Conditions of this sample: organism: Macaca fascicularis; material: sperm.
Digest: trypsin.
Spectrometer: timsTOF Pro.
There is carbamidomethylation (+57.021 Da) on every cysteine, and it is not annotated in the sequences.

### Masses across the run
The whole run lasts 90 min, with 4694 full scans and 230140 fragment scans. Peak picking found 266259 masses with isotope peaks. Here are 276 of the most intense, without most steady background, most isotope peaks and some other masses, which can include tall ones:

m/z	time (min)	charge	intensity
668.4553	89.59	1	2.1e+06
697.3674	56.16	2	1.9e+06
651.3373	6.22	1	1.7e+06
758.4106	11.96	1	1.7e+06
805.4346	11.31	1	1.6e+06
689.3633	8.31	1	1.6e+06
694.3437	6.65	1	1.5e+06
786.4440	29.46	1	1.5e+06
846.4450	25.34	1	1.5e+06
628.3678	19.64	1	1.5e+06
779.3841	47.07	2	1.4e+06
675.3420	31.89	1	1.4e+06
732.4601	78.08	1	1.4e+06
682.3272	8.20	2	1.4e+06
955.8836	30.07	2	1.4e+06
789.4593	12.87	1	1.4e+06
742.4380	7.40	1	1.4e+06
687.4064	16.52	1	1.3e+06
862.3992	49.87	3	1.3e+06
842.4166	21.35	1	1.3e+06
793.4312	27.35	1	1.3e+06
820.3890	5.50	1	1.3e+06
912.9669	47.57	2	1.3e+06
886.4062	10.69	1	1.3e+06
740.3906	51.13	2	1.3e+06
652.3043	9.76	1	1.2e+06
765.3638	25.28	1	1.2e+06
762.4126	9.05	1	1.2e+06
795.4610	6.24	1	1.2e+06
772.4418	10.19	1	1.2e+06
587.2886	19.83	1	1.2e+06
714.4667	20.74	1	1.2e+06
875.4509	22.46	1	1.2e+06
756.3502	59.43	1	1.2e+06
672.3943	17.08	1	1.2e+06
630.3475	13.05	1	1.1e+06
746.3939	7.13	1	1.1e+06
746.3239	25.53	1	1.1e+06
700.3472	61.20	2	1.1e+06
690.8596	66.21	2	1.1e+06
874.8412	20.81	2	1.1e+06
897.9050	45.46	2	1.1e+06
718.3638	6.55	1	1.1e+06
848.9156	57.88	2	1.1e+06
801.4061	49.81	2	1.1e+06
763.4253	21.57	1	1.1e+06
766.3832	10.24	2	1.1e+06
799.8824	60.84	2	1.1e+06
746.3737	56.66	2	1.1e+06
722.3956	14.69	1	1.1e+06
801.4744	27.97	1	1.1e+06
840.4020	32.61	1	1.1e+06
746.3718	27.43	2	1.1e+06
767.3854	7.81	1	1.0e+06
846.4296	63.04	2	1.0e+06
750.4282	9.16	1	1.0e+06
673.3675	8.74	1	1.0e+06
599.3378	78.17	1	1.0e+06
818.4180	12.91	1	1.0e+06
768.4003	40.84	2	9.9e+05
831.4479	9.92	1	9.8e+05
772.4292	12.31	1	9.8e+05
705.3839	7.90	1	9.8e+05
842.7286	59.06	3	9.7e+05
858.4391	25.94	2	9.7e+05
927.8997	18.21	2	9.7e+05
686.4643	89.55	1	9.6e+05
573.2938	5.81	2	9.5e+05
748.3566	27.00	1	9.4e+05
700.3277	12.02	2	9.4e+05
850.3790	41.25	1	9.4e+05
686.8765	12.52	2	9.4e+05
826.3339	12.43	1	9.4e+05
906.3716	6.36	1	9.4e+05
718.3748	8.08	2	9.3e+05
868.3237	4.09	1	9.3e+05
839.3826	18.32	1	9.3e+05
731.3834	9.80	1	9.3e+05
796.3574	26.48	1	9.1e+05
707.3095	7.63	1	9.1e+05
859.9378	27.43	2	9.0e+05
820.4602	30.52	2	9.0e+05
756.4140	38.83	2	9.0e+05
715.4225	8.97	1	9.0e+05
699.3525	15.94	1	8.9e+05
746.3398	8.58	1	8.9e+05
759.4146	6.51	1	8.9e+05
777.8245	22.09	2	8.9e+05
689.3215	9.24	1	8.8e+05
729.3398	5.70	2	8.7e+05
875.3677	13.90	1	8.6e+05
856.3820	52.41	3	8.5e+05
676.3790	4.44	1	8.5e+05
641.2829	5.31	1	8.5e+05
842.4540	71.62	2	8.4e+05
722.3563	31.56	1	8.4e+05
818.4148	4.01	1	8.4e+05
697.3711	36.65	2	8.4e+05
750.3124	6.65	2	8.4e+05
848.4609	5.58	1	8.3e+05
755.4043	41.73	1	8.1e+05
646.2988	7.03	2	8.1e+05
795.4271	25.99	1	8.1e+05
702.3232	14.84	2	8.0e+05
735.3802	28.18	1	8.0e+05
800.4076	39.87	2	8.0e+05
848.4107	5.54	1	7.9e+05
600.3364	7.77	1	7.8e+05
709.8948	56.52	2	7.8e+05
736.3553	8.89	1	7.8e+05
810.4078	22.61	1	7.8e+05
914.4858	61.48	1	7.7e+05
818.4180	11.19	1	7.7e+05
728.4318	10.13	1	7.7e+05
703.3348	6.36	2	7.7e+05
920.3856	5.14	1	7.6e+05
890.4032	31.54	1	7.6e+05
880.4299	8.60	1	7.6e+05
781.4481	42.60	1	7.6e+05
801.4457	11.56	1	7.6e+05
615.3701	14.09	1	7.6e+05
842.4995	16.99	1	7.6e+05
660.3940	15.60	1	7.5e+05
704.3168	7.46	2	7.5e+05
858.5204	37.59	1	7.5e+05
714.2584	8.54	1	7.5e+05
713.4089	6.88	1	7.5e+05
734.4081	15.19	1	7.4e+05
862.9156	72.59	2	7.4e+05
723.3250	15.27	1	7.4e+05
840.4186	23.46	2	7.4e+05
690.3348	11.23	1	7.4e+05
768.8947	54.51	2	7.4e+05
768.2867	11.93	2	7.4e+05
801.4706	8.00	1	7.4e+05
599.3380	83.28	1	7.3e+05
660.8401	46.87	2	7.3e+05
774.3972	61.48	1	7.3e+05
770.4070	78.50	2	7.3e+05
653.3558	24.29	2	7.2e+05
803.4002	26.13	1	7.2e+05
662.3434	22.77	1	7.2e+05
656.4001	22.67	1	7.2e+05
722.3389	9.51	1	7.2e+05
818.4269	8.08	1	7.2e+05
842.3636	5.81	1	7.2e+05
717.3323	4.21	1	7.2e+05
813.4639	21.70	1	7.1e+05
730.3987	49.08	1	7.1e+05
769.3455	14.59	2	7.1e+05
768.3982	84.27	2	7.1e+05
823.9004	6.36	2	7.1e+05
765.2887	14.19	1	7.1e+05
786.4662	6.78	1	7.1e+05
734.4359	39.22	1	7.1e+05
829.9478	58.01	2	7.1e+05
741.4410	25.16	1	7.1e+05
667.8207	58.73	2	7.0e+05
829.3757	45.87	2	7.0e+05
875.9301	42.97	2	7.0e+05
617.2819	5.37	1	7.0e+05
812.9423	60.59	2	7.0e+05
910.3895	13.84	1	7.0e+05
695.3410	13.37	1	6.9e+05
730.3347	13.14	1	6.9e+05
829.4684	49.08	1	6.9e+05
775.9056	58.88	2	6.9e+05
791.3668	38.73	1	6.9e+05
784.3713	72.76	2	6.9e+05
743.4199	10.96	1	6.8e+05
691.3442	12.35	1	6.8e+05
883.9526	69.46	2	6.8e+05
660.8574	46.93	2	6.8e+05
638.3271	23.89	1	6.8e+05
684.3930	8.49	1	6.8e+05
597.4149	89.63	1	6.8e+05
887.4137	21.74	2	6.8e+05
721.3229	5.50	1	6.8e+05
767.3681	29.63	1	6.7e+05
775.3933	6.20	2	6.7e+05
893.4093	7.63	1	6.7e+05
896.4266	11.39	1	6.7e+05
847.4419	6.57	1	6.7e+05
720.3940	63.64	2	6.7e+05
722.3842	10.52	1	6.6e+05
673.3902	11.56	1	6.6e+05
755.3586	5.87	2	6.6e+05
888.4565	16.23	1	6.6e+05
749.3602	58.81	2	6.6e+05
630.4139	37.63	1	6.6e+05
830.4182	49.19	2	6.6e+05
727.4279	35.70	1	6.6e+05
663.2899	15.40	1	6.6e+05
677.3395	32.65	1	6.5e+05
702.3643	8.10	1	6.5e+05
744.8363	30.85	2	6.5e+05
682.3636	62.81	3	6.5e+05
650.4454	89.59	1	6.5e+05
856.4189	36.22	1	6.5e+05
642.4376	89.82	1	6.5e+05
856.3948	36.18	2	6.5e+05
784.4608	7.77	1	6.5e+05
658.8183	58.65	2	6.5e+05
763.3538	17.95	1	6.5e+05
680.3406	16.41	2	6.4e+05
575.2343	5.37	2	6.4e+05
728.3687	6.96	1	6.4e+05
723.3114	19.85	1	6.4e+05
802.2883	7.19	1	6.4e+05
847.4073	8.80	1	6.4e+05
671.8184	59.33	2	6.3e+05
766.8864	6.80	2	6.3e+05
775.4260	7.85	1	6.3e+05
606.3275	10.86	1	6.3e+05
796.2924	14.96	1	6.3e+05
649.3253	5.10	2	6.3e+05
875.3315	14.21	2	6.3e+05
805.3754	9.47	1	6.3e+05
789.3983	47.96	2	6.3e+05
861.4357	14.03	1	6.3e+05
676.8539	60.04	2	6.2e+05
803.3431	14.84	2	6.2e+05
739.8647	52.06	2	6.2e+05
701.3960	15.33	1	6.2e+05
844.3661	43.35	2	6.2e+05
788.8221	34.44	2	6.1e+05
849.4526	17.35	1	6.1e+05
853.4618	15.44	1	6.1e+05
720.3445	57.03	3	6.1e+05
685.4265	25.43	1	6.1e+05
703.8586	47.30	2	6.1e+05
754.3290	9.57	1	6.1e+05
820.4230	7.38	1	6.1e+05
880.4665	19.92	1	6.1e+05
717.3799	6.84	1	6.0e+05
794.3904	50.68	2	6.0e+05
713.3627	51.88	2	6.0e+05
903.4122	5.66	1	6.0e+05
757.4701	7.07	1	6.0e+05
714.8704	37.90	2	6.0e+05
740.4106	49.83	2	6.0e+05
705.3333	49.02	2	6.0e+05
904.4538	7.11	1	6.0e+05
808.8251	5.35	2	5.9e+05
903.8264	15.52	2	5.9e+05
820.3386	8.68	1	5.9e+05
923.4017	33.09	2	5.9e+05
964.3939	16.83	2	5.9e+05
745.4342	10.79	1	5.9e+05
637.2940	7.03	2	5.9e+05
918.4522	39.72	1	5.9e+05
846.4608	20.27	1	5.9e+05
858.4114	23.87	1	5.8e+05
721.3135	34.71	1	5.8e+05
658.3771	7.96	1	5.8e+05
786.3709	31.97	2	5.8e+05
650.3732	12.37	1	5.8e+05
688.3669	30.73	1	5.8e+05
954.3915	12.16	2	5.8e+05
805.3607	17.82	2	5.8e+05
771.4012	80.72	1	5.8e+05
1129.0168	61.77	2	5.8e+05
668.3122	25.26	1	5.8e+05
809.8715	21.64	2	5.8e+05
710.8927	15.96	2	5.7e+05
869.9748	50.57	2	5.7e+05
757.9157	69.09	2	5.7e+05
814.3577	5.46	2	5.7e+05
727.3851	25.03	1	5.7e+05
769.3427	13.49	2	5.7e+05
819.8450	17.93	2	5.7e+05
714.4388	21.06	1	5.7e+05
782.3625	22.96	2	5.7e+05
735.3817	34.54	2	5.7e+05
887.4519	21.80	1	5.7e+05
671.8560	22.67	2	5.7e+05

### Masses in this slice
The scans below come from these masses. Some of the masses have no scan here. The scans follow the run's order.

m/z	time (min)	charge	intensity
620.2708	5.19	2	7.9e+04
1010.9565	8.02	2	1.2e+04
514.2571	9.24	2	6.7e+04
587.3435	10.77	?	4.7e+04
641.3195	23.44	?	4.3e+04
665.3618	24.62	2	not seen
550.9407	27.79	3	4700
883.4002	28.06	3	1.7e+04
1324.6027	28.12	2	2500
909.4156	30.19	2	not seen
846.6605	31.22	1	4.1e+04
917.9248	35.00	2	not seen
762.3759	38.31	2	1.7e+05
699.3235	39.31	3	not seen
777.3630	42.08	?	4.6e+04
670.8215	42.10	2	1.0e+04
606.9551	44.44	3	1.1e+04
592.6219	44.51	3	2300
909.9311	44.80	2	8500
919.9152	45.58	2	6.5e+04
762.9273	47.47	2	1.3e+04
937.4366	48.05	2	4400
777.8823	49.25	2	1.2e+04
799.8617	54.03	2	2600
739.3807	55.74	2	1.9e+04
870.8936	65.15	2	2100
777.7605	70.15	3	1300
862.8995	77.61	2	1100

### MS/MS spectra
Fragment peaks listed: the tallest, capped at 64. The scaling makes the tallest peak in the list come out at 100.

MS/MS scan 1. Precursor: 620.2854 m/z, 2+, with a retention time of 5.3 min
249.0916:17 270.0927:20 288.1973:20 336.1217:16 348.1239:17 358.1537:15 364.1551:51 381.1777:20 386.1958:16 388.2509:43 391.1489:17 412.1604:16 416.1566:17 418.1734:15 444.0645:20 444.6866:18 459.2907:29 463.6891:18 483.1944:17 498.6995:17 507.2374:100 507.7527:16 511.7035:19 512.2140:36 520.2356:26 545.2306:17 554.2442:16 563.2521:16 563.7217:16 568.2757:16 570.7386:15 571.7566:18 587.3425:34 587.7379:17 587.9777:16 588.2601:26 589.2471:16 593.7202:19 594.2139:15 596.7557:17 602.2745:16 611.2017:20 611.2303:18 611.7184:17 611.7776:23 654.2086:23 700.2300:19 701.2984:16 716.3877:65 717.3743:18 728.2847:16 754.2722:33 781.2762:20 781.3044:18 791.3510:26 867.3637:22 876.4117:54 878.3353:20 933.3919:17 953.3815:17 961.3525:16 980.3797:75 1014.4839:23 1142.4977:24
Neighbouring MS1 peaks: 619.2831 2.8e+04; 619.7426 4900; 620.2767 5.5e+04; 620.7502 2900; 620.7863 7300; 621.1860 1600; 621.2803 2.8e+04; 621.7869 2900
Peak labels: y4 (388.2509), y5 (459.2907), y7 (587.3425), y8 (716.3877), y9 (876.4117), y10²⁺ (507.2374), y11 (1142.4977), y11²⁺ (571.7566), b3 (364.1551), b7 (781.2762), b7²⁺ (391.1489), b10 (980.3797), y11-NH3²⁺ (563.2521), precursor-NH3²⁺ (611.7776)
Possible identities:
#1 PEHCEGAAAGLK	secure, 99%

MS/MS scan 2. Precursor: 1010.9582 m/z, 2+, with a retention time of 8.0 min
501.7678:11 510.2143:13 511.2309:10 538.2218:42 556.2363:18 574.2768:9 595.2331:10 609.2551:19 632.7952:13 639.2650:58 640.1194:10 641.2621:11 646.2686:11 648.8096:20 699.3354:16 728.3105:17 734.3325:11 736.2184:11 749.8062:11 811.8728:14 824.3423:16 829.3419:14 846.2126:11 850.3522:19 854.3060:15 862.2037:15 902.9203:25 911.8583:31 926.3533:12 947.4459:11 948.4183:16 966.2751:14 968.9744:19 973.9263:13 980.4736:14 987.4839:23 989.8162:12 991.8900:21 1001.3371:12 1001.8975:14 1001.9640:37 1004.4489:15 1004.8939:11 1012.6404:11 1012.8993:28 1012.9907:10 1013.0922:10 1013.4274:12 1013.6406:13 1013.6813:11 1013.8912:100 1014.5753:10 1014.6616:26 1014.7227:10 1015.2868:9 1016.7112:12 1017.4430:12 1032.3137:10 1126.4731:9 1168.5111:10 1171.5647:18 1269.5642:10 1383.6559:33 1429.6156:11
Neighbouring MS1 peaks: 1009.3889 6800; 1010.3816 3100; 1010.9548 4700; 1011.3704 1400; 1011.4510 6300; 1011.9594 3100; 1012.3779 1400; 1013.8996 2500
Peak labels: y9 (987.4839), y11 (1171.5647), y17²⁺ (902.9203), b5 (538.2218), b6 (639.2650), b8 (850.3522), b10-NH3 (1017.4430), b14-H2O (1429.6156), precursor-H2O²⁺ (1001.9640)
Possible identities:
#1 [+42.0106]-SSPSHTPNPSPTQSPSQSR	probable, 90%

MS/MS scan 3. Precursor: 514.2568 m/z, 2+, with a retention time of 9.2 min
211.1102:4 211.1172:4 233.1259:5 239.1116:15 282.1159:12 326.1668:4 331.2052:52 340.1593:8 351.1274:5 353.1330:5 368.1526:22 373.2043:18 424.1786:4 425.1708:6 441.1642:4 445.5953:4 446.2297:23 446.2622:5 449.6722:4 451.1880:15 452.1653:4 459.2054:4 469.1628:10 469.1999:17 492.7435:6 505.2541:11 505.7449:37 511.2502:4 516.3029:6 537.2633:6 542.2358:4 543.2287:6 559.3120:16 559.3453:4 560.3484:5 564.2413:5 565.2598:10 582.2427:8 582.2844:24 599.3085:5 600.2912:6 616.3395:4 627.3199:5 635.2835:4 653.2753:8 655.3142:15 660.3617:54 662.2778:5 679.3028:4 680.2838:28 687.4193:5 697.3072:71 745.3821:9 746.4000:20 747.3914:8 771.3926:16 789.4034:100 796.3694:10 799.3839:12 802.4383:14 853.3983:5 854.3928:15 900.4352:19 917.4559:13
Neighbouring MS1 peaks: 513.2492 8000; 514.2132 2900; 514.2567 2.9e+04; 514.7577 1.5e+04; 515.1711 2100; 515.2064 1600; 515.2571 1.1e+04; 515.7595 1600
Peak labels: no assignments
Possible identities: no confident match

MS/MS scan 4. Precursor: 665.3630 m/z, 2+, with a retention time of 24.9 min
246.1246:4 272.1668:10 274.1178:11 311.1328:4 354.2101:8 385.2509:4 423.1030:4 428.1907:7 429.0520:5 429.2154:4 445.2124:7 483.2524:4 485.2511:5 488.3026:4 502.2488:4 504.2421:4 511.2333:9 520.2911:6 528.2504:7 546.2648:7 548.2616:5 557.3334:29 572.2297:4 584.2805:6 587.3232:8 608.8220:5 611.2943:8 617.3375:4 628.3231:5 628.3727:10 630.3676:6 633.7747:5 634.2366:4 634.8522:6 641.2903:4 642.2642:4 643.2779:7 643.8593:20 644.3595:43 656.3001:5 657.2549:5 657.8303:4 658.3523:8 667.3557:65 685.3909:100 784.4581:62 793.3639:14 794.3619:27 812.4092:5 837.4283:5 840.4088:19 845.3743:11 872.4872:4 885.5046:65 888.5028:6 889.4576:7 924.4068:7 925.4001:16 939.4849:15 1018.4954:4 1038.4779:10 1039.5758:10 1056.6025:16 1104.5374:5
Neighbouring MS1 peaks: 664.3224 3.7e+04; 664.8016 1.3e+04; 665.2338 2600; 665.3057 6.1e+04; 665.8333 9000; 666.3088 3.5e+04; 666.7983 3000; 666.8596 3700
Peak labels: y2 (272.1668), y3 (385.2509), y5 (557.3334), y6 (628.3727), y7 (685.3909), y8 (784.4581), y9 (885.5046), y10 (1056.6025), y11²⁺ (608.8220), b2 (274.1178), b3 (445.2124), b4 (546.2648), y10-NH3 (1039.5758), y10-NH3²⁺ (520.2911), b3-NH3 (428.1907), b4-H2O (528.2504), a2 (246.1246)
Possible identities:
#1 LCK[+43.0058]TVGATALPR	probable, 90%

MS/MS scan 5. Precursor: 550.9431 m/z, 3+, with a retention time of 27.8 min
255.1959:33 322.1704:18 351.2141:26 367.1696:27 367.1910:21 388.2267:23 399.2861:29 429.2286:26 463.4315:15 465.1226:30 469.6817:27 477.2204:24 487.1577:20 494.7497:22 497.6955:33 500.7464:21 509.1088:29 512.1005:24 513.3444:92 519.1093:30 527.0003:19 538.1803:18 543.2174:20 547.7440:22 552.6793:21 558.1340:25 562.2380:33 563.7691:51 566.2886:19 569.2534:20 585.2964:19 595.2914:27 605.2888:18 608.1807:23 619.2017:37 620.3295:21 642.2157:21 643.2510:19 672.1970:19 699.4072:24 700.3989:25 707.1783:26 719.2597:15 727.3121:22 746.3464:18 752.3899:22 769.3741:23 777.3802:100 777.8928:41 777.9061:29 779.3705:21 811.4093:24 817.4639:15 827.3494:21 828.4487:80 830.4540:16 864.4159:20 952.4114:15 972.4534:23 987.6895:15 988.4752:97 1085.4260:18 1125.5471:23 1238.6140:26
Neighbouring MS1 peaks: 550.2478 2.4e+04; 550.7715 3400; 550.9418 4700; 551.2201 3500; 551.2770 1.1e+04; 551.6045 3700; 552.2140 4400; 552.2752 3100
Peak labels: y4 (513.3444), y6 (699.4072), y7 (828.4487), y8 (988.4752), y8²⁺ (494.7497), y9 (1125.5471), y10 (1238.6140), y13²⁺ (777.3802), b8 (952.4114), y7-NH3 (811.4093), internal-DTVI (429.2286)
Possible identities:
#1 PDTVIHCEGEPIKR	secure, 99%

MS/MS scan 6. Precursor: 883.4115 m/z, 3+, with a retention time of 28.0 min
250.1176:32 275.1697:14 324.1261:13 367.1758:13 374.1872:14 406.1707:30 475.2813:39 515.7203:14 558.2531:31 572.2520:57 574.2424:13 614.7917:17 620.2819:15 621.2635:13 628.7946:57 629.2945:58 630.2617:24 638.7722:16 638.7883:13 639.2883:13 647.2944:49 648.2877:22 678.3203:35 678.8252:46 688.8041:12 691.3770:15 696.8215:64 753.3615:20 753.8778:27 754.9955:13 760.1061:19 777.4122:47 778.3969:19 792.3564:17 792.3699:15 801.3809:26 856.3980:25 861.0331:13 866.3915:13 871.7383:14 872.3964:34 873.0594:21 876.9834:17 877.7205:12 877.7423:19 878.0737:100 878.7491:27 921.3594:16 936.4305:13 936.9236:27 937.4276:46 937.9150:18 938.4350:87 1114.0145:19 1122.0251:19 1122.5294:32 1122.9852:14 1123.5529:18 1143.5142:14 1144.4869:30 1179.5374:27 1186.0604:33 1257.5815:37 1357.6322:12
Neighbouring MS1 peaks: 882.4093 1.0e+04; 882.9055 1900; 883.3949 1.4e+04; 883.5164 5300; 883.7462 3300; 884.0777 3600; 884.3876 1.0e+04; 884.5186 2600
Peak labels: y2 (275.1697), y4 (475.2813), y7 (777.4122), y8 (937.4276), y10 (1179.5374), y11²⁺ (647.2944), y12²⁺ (696.8215), y13²⁺ (753.3615), y20²⁺ (1122.0251), y21²⁺ (1186.0604), b3 (406.1707), b10 (1143.5142), b10²⁺ (572.2520), b11²⁺ (628.7946), b12²⁺ (678.3203), b14²⁺ (792.3699), b15²⁺ (856.3980), b16²⁺ (936.4305), y11-NH3²⁺ (638.7883), b11-NH3²⁺ (620.2819), a2 (250.1176), precursor-NH3³⁺ (877.7423), internal-GHE (324.1261), b11²⁺ iso1 (629.2945), y11-NH3²⁺ iso1 (639.2883), b12²⁺ iso1 (678.8252), y20²⁺ iso1 (1122.5294)
Possible identities:
#1 NYQDSLGHEVIVNNQCSTNSLQK	secure, 99%

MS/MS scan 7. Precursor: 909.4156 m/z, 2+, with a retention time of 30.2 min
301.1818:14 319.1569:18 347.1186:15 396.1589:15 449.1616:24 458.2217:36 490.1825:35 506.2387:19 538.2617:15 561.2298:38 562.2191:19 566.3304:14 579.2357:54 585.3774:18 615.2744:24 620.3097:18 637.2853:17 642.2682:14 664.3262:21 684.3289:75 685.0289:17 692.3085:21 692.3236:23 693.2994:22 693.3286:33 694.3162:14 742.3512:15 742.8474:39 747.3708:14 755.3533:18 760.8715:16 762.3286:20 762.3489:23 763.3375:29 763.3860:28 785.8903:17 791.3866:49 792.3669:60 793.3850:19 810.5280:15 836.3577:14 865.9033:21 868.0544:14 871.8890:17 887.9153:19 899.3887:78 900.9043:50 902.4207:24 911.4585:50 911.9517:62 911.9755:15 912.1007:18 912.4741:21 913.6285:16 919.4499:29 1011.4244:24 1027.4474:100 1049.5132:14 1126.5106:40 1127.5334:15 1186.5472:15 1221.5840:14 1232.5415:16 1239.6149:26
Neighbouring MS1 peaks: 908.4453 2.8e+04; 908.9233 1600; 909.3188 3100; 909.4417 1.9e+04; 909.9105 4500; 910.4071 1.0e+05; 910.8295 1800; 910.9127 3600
Peak labels: y3 (319.1569), y6 (762.3489), y7 (899.3887), y8 (1027.4474), y9 (1126.5106), y10 (1239.6149), y10²⁺ (620.3097), y12²⁺ (684.3289), y14²⁺ (792.3669), y15²⁺ (865.9033), b6 (579.2357), b7 (692.3236), b8 (791.3866), b9 (919.4499), b15²⁺ (836.3577), y10-H2O (1221.5840), b5-H2O (490.1825), b6-H2O (561.2298), b9-NH3 (902.4207), a7 (664.3262), precursor-NH3²⁺ (900.9043)
Possible identities:
#1 SFTDGALVQHQEWDGK	secure, 99%

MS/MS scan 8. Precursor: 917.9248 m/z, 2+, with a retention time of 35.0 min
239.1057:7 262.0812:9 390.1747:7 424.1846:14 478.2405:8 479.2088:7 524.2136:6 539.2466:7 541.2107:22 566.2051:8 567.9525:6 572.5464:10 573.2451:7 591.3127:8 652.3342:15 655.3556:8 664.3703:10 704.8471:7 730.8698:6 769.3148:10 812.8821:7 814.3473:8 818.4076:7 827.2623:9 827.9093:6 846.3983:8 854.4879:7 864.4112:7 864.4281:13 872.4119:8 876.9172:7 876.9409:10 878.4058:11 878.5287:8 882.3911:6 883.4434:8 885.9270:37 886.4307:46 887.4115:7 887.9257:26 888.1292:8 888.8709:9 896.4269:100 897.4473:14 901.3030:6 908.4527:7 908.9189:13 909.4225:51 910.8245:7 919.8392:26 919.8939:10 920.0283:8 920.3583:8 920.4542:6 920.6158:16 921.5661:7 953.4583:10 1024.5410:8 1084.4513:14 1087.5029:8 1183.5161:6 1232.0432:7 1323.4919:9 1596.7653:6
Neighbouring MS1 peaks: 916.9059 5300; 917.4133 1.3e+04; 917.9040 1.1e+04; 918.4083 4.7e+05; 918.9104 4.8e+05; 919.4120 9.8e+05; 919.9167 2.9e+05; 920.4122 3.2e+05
Peak labels: y4 (541.2107), y6 (769.3148), y7 (882.3911), y9 (1084.4513), y10 (1183.5161), y13 (1596.7653), b4 (539.2466), b5 (652.3342), b8 (953.4583), y3-CH4SO (390.1747), precursor-CH4SO²⁺ (885.9270), precursor-H2O²⁺ (908.9189), precursor-NH3²⁺ (909.4225), precursor-CH4SO²⁺ iso1 (886.4307)
Possible identities:
#1 HTK[+43.0058]EIVSDLIDSCM[+15.9949]K	probable, 85%

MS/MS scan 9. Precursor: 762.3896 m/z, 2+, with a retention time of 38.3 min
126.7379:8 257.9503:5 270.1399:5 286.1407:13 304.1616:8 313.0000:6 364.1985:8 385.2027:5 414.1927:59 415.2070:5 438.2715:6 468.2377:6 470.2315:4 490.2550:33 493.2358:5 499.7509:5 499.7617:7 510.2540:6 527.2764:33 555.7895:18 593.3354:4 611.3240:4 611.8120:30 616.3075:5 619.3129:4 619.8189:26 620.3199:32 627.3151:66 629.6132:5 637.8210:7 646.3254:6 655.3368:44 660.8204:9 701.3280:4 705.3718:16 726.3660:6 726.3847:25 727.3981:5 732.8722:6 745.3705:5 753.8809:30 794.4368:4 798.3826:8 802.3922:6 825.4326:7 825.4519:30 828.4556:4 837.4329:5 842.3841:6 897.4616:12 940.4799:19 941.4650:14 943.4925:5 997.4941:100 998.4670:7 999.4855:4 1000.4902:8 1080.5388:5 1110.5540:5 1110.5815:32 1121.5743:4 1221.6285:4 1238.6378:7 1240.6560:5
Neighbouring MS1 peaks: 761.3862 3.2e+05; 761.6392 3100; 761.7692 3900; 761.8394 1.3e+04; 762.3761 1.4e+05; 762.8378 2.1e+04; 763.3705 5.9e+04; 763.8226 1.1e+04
Peak labels: y2 (304.1616), y4 (490.2550), y5 (627.3151), y6 (726.3847), y7 (825.4519), y8 (940.4799), y9 (997.4941), y10 (1110.5815), y10²⁺ (555.7895), y11 (1238.6378), y11²⁺ (619.8189), y12²⁺ (655.3368), b3 (286.1407), b4 (414.1927), b5 (527.2764), b8 (798.3826), b9 (897.4616), b11 (1121.5743), y11-NH3 (1221.6285), y11-NH3²⁺ (611.3240), y12-H2O²⁺ (646.3254), b5-NH3 (510.2540), precursor-NH3²⁺ (753.8809), internal-LGDV (385.2027), y11²⁺ iso1 (620.3199)
Possible identities:
#1 DVAQLGDVVHSVER	secure, 99%

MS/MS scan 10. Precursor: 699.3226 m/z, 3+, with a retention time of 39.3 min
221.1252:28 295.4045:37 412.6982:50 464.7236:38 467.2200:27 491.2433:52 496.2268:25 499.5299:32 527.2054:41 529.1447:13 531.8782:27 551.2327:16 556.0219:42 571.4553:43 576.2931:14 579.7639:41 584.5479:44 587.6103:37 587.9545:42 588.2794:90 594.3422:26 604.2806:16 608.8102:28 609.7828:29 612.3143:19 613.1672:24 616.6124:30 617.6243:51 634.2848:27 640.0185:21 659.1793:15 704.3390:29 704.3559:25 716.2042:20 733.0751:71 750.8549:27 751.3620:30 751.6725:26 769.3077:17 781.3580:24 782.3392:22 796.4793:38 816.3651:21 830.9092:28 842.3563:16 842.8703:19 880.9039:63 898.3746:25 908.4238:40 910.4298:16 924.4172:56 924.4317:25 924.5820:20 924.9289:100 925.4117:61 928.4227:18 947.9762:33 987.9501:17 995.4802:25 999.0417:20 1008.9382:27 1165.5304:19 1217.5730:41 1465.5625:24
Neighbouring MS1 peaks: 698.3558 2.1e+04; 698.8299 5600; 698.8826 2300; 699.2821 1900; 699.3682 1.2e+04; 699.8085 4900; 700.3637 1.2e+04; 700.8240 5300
Peak labels: y4 (576.2931), y5 (704.3559), y9²⁺ (608.8102), y11²⁺ (750.8549), y13²⁺ (880.9039), y13³⁺ (587.6103), y14²⁺ (924.4317), y6-NH3 (816.3651), a2 (221.1252), y11²⁺ iso1 (751.3620)
Possible identities:
#1 TFSPYFHHFVEQCLQR	probable, 90%

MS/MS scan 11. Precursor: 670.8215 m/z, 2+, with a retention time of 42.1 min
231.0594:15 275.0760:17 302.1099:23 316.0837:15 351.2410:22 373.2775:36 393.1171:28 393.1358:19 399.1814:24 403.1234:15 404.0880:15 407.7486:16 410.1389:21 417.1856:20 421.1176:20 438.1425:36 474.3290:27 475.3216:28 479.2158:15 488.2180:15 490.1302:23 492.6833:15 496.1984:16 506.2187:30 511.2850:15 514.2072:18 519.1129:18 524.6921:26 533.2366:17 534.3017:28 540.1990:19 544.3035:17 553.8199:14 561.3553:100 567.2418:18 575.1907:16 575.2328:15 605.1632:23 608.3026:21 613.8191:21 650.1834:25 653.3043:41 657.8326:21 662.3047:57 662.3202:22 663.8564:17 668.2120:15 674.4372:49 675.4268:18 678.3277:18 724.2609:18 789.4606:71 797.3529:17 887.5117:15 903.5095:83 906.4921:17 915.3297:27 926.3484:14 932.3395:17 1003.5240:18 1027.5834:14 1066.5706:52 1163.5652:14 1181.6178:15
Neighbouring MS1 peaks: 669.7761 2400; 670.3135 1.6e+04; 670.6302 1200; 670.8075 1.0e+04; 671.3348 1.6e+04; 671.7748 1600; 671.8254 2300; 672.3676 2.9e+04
Peak labels: y3 (373.2775), y4 (474.3290), y5 (561.3553), y6 (674.4372), y7 (789.4606), y8 (903.5095), y9 (1066.5706), b2 (275.0760), b3 (438.1425), y10-NH3 (1163.5652), b3-NH3 (421.1176), b5-NH3 (650.1834), a3 (410.1389), precursor-NH3²⁺ (662.3202), internal-YND (393.1358), internal-YNDI (506.2187)
Possible identities:
#1 CNYNDISTLLK	secure, 99%

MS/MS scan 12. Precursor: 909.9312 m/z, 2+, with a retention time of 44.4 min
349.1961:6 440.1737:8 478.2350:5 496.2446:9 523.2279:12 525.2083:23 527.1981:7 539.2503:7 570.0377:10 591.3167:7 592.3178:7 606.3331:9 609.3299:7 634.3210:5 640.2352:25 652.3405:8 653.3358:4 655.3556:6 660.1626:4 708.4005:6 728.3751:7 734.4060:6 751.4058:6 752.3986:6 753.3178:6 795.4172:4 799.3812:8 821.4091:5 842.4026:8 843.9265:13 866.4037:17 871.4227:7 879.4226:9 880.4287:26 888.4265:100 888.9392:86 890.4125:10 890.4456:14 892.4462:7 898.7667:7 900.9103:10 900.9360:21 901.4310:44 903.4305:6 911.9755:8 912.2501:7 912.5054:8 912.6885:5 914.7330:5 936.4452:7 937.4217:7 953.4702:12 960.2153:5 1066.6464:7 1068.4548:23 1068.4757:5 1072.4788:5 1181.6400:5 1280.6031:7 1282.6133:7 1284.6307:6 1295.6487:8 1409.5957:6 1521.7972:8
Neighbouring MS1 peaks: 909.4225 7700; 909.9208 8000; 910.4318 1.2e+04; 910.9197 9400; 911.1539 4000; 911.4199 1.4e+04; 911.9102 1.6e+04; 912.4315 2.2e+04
Against scan 8, the neutral mass is about 15.99 Da lighter. The peaks in common include that scan's b4, b5 and b8. Moved by the same mass: that scan's y6 to 753.3178, y7 to 866.4037, y9 to 1068.4757.
Peak labels: y4 (525.2083), y5 (640.2352), y6 (753.3178), y7 (866.4037), y9 (1068.4757), y11 (1280.6031), b4 (539.2503), b5 (652.3405), b6 (751.4058), b8 (953.4702), b5-H2O (634.3210), b7-NH3 (821.4091), b8-NH3 (936.4452), precursor-H2O²⁺ (900.9360), precursor-NH3²⁺ (901.4310)
Possible identities:
#1 HTK[+43.0058]EIVSDLIDSCMK	favoured, 80%

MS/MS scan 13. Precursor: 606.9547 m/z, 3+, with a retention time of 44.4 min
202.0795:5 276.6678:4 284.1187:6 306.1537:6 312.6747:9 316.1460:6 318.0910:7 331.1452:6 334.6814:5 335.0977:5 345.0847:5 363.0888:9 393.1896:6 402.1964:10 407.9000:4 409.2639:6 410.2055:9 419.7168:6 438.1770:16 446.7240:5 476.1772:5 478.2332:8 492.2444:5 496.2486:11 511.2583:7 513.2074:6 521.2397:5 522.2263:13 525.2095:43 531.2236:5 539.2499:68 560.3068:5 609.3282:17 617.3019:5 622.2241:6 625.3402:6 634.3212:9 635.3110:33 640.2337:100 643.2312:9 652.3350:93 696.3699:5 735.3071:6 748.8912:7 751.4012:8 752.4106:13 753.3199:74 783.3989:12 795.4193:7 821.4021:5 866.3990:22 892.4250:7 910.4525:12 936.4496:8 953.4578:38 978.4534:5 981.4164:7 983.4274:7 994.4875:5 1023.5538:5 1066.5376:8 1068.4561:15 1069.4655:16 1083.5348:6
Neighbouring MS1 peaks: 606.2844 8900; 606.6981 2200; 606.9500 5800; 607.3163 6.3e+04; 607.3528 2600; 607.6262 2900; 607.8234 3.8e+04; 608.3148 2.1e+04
Against scan 8, this peptide measures about 15.99 Da lighter. Shared peaks include scan 8's b4, b5 and b8. Moved by the same mass: that scan's y4 to 525.2095, y6 to 753.3199, y7 to 866.3990, y9 to 1068.4561.
Peak labels: y3 (438.1770), y4 (525.2095), y5 (640.2337), y6 (753.3199), y7 (866.3990), y8 (981.4164), y9 (1068.4561), b3 (410.2055), b4 (539.2499), b5 (652.3350), b6 (751.4012), b7²⁺ (419.7168), b8 (953.4578), b9 (1066.5376), y5-H2O (622.2241), y6-H2O (735.3071), b4-H2O (521.2397), b4-NH3 (522.2263), b5-H2O (634.3212), b5-NH3 (635.3110), b7-NH3 (821.4021), a4 (511.2583), internal-SDL (316.1460), internal-IDSC (476.1772), y9 iso1 (1069.4655)
Possible identities:
#1 HTK[+43.0058]EIVSDLIDSCMK	probable, 85%

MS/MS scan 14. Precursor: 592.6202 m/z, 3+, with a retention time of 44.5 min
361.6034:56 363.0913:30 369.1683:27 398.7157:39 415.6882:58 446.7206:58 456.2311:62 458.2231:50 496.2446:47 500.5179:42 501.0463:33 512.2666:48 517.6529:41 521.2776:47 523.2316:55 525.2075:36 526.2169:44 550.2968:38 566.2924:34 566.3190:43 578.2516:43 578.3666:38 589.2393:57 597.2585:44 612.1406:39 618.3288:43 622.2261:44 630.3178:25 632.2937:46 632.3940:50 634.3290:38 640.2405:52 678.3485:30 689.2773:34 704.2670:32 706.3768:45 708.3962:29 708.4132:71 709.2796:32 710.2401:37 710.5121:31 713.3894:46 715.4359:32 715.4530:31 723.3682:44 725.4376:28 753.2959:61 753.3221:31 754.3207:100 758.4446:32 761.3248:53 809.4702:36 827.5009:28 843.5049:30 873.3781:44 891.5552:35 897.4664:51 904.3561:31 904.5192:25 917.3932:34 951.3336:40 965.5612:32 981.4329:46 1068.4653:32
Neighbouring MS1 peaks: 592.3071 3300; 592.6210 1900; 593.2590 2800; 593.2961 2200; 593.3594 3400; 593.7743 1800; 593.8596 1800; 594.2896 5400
Against scan 13, the neutral mass is about 43.00 Da lighter. Recurring here: scan 13's y4, y5, y6, y8 and y9. Moved by the same mass: that scan's b4 to 496.2446, b6 to 708.3962.
Peak labels: y4 (525.2075), y5 (640.2405), y6 (753.3221), y8 (981.4329), y9 (1068.4653), b4 (496.2446), b6 (708.3962), b9²⁺ (512.2666), y5-H2O (622.2261), y9-NH3²⁺ (526.2169), y11-NH3²⁺ (632.2937), b8-H2O²⁺ (446.7206)
Possible identities:
#1 HTKEIVSDLIDSCMK	probable, 90%

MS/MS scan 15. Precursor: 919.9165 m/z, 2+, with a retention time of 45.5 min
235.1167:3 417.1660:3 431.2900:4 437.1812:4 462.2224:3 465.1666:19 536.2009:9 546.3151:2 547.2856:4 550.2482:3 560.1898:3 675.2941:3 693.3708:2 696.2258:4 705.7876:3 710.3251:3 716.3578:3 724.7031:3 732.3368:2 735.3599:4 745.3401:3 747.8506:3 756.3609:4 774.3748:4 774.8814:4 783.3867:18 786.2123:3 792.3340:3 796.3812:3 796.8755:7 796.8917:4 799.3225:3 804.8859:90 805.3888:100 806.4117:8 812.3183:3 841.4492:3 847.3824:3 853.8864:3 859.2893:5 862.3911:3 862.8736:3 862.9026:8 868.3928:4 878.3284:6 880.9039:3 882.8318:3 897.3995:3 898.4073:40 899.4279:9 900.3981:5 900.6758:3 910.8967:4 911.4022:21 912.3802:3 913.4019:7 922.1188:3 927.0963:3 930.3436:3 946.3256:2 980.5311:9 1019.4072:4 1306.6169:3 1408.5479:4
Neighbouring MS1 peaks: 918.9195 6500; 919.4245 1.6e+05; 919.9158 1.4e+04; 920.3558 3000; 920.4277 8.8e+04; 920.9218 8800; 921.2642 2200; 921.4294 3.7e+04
Peak labels: y3 (431.2900), y4 (546.3151), y5 (693.3708), y8 (980.5311), y12²⁺ (756.3609), y13²⁺ (804.8859), y14²⁺ (862.3911), b4 (465.1666), b5 (536.2009), b6 (696.2258), b7 (859.2893), b8 (946.3256), b12 (1408.5479), y12-NH3²⁺ (747.8506), y13-NH3²⁺ (796.3812), y14-NH3²⁺ (853.8864), precursor-H2O²⁺ (910.8967), precursor-NH3²⁺ (911.4022), y13²⁺ iso1 (805.3888)
Possible identities:
#1 DDPHACYSTVFDKLK[+43.0058]	uncertain, 60%
#2 DDPHACYSTVFDK[+43.0058]LK	outside chance, 30%
Localization is not certain.

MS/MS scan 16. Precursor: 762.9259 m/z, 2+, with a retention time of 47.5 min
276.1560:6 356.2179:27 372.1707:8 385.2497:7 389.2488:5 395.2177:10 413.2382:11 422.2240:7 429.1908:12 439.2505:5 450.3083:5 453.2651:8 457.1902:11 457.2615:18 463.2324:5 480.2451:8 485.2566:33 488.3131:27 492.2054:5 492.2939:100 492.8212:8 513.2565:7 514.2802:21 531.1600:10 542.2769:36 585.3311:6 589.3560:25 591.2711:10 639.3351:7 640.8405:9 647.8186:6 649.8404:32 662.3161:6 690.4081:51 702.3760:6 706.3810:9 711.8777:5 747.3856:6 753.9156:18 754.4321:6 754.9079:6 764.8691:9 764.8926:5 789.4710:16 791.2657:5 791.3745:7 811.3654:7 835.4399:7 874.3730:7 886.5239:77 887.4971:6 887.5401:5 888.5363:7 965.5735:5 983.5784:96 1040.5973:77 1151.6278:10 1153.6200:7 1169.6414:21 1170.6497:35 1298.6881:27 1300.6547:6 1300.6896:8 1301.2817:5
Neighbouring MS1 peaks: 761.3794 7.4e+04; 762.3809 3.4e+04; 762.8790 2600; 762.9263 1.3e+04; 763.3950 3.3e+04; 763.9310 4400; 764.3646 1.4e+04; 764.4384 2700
Peak labels: y3 (389.2488), y4 (488.3131), y5 (589.3560), y6 (690.4081), y7 (789.4710), y8 (886.5239), y9 (983.5784), y9²⁺ (492.2939), y10 (1040.5973), y11 (1169.6414), y11²⁺ (585.3311), y12 (1298.6881), y12²⁺ (649.8404), y13²⁺ (706.3810), b3 (356.2179), b4 (485.2566), b5 (542.2769), b6 (639.3351), b8 (835.4399), y9-H2O (965.5735), y11-H2O (1151.6278), y12-H2O²⁺ (640.8405), a4 (457.2615), a5 (514.2802), precursor-H2O²⁺ (753.9156), precursor-NH3²⁺ (754.4321), internal-LEE (372.1707), internal-LEEG (429.1908)
Possible identities:
#1 LLEEGPPVTTVLTR	secure, 99%

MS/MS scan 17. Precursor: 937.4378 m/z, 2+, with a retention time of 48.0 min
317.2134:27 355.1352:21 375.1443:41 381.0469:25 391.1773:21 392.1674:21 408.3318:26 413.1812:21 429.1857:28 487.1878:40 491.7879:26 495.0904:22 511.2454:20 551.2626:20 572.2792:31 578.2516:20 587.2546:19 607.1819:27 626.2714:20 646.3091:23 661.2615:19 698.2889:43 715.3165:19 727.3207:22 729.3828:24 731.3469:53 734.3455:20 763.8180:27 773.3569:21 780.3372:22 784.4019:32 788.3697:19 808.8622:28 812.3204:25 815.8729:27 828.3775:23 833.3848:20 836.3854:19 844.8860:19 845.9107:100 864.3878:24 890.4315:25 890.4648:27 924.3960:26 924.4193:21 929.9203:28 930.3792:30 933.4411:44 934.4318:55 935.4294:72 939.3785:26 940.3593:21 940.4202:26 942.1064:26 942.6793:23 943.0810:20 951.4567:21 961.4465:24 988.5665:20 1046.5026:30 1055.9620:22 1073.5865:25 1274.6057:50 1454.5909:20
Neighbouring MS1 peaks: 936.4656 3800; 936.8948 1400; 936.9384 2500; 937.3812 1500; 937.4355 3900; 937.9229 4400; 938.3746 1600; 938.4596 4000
Peak labels: y3 (392.1674), y6 (731.3469), y8 (933.4411), y11 (1274.6057), b4 (487.1878), y3-NH3 (375.1443), y10-NH3²⁺ (572.2792), b3-NH3 (355.1352), b8-NH3 (924.4193)
Possible identities:
#1 WGQDINNLTTPLECGR	probable, 90%

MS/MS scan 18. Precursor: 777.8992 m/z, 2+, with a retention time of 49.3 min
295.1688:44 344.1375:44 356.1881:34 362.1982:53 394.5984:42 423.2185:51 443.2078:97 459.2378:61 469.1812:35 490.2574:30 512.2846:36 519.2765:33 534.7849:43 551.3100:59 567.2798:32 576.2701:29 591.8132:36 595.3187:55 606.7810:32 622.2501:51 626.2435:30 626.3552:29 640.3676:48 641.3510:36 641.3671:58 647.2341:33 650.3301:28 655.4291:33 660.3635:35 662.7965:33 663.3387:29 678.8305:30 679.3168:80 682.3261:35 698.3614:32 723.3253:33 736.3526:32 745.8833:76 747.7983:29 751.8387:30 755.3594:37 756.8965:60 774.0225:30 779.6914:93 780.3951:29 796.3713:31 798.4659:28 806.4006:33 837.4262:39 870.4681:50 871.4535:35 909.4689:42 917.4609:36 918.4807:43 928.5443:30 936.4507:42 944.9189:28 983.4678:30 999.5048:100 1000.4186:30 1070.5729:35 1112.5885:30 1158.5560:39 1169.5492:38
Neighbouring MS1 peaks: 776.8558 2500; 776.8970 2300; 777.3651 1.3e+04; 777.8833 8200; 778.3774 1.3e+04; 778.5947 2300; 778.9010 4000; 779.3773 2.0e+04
Peak labels: y3 (423.2185), y6 (870.4681), y7 (999.5048), y8 (1112.5885), y10²⁺ (678.8305), b4 (443.2078)
Possible identities:
#1 VVEDIEYLK[+43.0058]FEK	outside chance, 30%
#2 VVEDIEYLKFEK[+43.0058]	outside chance, 5%
Localization is not certain.

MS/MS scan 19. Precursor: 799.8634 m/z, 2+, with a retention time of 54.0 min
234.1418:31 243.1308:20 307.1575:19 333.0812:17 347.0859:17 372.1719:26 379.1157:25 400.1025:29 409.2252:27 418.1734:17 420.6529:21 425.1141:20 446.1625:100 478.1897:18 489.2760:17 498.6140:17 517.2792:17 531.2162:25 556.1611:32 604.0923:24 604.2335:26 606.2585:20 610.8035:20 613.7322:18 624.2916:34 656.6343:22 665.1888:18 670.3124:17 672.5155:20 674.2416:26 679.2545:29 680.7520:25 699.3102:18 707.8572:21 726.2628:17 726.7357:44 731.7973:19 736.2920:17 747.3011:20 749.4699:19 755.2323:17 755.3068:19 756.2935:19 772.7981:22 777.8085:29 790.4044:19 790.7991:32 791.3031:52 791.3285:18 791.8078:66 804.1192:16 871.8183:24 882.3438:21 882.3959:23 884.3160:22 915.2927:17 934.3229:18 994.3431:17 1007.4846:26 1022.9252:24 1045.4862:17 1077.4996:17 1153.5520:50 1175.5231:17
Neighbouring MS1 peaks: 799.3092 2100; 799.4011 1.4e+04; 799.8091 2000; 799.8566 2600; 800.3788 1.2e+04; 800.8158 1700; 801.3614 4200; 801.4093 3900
Peak labels: y4 (379.1157), y5 (478.1897), y11 (1153.5520), b3 (333.0812), b4 (446.1625), b11²⁺ (610.8035)
Possible identities:
#1 DCGIPLSHLQVDGGM	favoured, 65%

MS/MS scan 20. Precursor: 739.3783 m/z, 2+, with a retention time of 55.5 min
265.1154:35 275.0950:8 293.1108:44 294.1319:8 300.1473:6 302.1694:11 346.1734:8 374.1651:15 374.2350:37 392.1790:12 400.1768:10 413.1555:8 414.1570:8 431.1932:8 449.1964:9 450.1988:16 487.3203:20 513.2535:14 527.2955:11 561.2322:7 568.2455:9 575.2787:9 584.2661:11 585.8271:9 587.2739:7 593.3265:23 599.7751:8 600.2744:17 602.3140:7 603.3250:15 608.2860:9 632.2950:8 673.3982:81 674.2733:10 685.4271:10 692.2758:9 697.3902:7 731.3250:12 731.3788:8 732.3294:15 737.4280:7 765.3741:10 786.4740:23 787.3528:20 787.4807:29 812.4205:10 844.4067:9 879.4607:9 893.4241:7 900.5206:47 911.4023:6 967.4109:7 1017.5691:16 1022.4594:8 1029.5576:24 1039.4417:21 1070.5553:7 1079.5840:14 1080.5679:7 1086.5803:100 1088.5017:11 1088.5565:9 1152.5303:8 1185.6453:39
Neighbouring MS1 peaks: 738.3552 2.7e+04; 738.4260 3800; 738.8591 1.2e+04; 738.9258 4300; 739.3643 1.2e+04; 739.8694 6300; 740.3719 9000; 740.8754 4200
Peak labels: y4 (374.2350), y5 (487.3203), y6 (673.3982), y7 (786.4740), y8 (900.5206), y9 (1029.5576), y10 (1086.5803), y11 (1185.6453), y11²⁺ (593.3265), b2 (293.1108), b3 (392.1790), b4 (449.1964), b6 (692.2758), b2-H2O (275.0950), b3-H2O (374.1651), b4-H2O (431.1932), b6-H2O (674.2733), b7-H2O (787.3528), a2 (265.1154), internal-VGEN (400.1768)
Possible identities:
#1 EYVGENIWLGGIK	secure, 99%

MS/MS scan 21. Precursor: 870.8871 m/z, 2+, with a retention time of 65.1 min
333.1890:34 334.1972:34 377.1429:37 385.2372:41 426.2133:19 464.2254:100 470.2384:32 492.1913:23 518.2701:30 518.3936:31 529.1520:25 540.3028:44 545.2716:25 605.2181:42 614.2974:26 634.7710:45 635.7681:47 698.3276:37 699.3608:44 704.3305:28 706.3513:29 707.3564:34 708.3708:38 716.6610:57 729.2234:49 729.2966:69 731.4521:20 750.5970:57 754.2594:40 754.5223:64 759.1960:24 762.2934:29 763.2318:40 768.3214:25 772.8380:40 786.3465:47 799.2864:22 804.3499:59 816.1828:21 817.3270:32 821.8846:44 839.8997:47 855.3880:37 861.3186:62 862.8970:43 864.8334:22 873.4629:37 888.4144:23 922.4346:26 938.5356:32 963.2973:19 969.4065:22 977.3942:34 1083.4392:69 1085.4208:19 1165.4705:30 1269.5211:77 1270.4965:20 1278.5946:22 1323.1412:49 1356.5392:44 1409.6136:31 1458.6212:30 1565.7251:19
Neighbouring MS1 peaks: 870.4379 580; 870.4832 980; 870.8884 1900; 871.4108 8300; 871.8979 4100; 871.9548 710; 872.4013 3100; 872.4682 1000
Peak labels: y2 (333.1890), y3 (464.2254), y5 (706.3513), y8 (1083.4392), y9 (1269.5211), y10 (1356.5392), y11²⁺ (729.2966), b4 (385.2372), b8 (888.4144)
Possible identities:
#1 GLITSWDDM[+15.9949]EIMWK	secure, 99%

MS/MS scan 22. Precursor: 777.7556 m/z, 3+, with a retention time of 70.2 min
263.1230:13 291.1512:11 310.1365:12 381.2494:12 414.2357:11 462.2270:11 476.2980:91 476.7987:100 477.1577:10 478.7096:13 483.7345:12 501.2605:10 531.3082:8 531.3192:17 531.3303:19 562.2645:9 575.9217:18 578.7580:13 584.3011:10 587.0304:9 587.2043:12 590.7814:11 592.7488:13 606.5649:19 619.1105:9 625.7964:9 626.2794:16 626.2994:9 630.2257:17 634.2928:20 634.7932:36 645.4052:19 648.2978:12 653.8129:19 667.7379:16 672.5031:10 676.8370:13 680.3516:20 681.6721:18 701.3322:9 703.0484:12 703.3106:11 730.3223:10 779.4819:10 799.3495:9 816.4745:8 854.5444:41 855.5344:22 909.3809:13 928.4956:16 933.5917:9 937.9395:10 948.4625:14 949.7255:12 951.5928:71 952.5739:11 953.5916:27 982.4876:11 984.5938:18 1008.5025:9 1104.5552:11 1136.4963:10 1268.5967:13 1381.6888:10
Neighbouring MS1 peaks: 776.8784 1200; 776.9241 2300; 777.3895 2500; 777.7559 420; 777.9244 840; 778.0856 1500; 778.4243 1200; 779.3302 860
Peak labels: y5 (531.3303), y8 (854.5444), y9 (951.5928), y9²⁺ (476.2980), b6 (701.3322), b9 (1008.5025), b10²⁺ (562.2645), b12²⁺ (634.2928), y9-H2O (933.5917), internal-PLLG (381.2494), y9²⁺ iso1 (476.7987)
Possible identities:
#1 LEGTHYPPLDSGLPPLLGVVTR	probable, 90%

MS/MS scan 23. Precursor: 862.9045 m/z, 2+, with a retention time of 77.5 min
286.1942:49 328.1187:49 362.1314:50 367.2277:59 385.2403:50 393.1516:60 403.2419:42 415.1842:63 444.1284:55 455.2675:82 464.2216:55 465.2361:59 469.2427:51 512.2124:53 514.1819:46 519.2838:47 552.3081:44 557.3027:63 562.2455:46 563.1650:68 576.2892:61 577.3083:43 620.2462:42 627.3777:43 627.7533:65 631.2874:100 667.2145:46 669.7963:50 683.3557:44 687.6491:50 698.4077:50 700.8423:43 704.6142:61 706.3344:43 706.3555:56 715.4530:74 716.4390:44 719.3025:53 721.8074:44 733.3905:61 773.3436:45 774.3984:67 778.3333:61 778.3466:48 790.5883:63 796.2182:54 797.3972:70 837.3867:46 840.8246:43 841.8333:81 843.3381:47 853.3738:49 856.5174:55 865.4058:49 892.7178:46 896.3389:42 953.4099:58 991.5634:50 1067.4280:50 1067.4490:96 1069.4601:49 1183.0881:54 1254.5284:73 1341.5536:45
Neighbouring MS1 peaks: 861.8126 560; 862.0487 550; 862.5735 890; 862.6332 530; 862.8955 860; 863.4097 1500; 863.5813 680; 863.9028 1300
Against scan 21, the neutral mass is about 15.97 Da lighter. Shared peaks include scan 21's b4, y3 and y5.
Peak labels: y3 (464.2216), y4 (577.3083), y5 (706.3555), y6 (837.3867), y8 (1067.4490), b4 (385.2403), b4-H2O (367.2277)
Possible identities:
#1 GLITSWDDMEIMWK	probable, 90%

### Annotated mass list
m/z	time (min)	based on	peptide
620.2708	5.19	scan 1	PEHCEGAAAGLK
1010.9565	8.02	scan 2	[+42.0106]-SSPSHTPNPSPTQSPSQSR
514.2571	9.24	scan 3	not assigned
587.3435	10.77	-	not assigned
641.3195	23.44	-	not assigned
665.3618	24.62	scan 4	LCK[+43.0058]TVGATALPR
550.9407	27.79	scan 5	PDTVIHCEGEPIKR
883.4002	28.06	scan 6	NYQDSLGHEVIVNNQCSTNSLQK
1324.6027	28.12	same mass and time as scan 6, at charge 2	NYQDSLGHEVIVNNQCSTNSLQK
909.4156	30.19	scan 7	SFTDGALVQHQEWDGK
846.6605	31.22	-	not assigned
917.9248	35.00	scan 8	HTK[+43.0058]EIVSDLIDSCM[+15.9949]K
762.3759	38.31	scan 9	DVAQLGDVVHSVER
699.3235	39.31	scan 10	TFSPYFHHFVEQCLQR
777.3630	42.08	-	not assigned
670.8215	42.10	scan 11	CNYNDISTLLK
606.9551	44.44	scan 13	HTK[+43.0058]EIVSDLIDSCMK
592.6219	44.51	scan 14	HTKEIVSDLIDSCMK
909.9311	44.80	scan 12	HTK[+43.0058]EIVSDLIDSCMK (uncertain)
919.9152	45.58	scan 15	DDPHACYSTVFDKLK[+43.0058] (site uncertain)
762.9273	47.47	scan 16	LLEEGPPVTTVLTR
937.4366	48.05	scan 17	WGQDINNLTTPLECGR
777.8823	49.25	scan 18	VVEDIEYLK[+43.0058]FEK (only a guess)
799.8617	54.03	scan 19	DCGIPLSHLQVDGGM (uncertain)
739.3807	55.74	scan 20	EYVGENIWLGGIK
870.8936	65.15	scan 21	GLITSWDDM[+15.9949]EIMWK
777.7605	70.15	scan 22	LEGTHYPPLDSGLPPLLGVVTR
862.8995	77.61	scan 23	GLITSWDDMEIMWK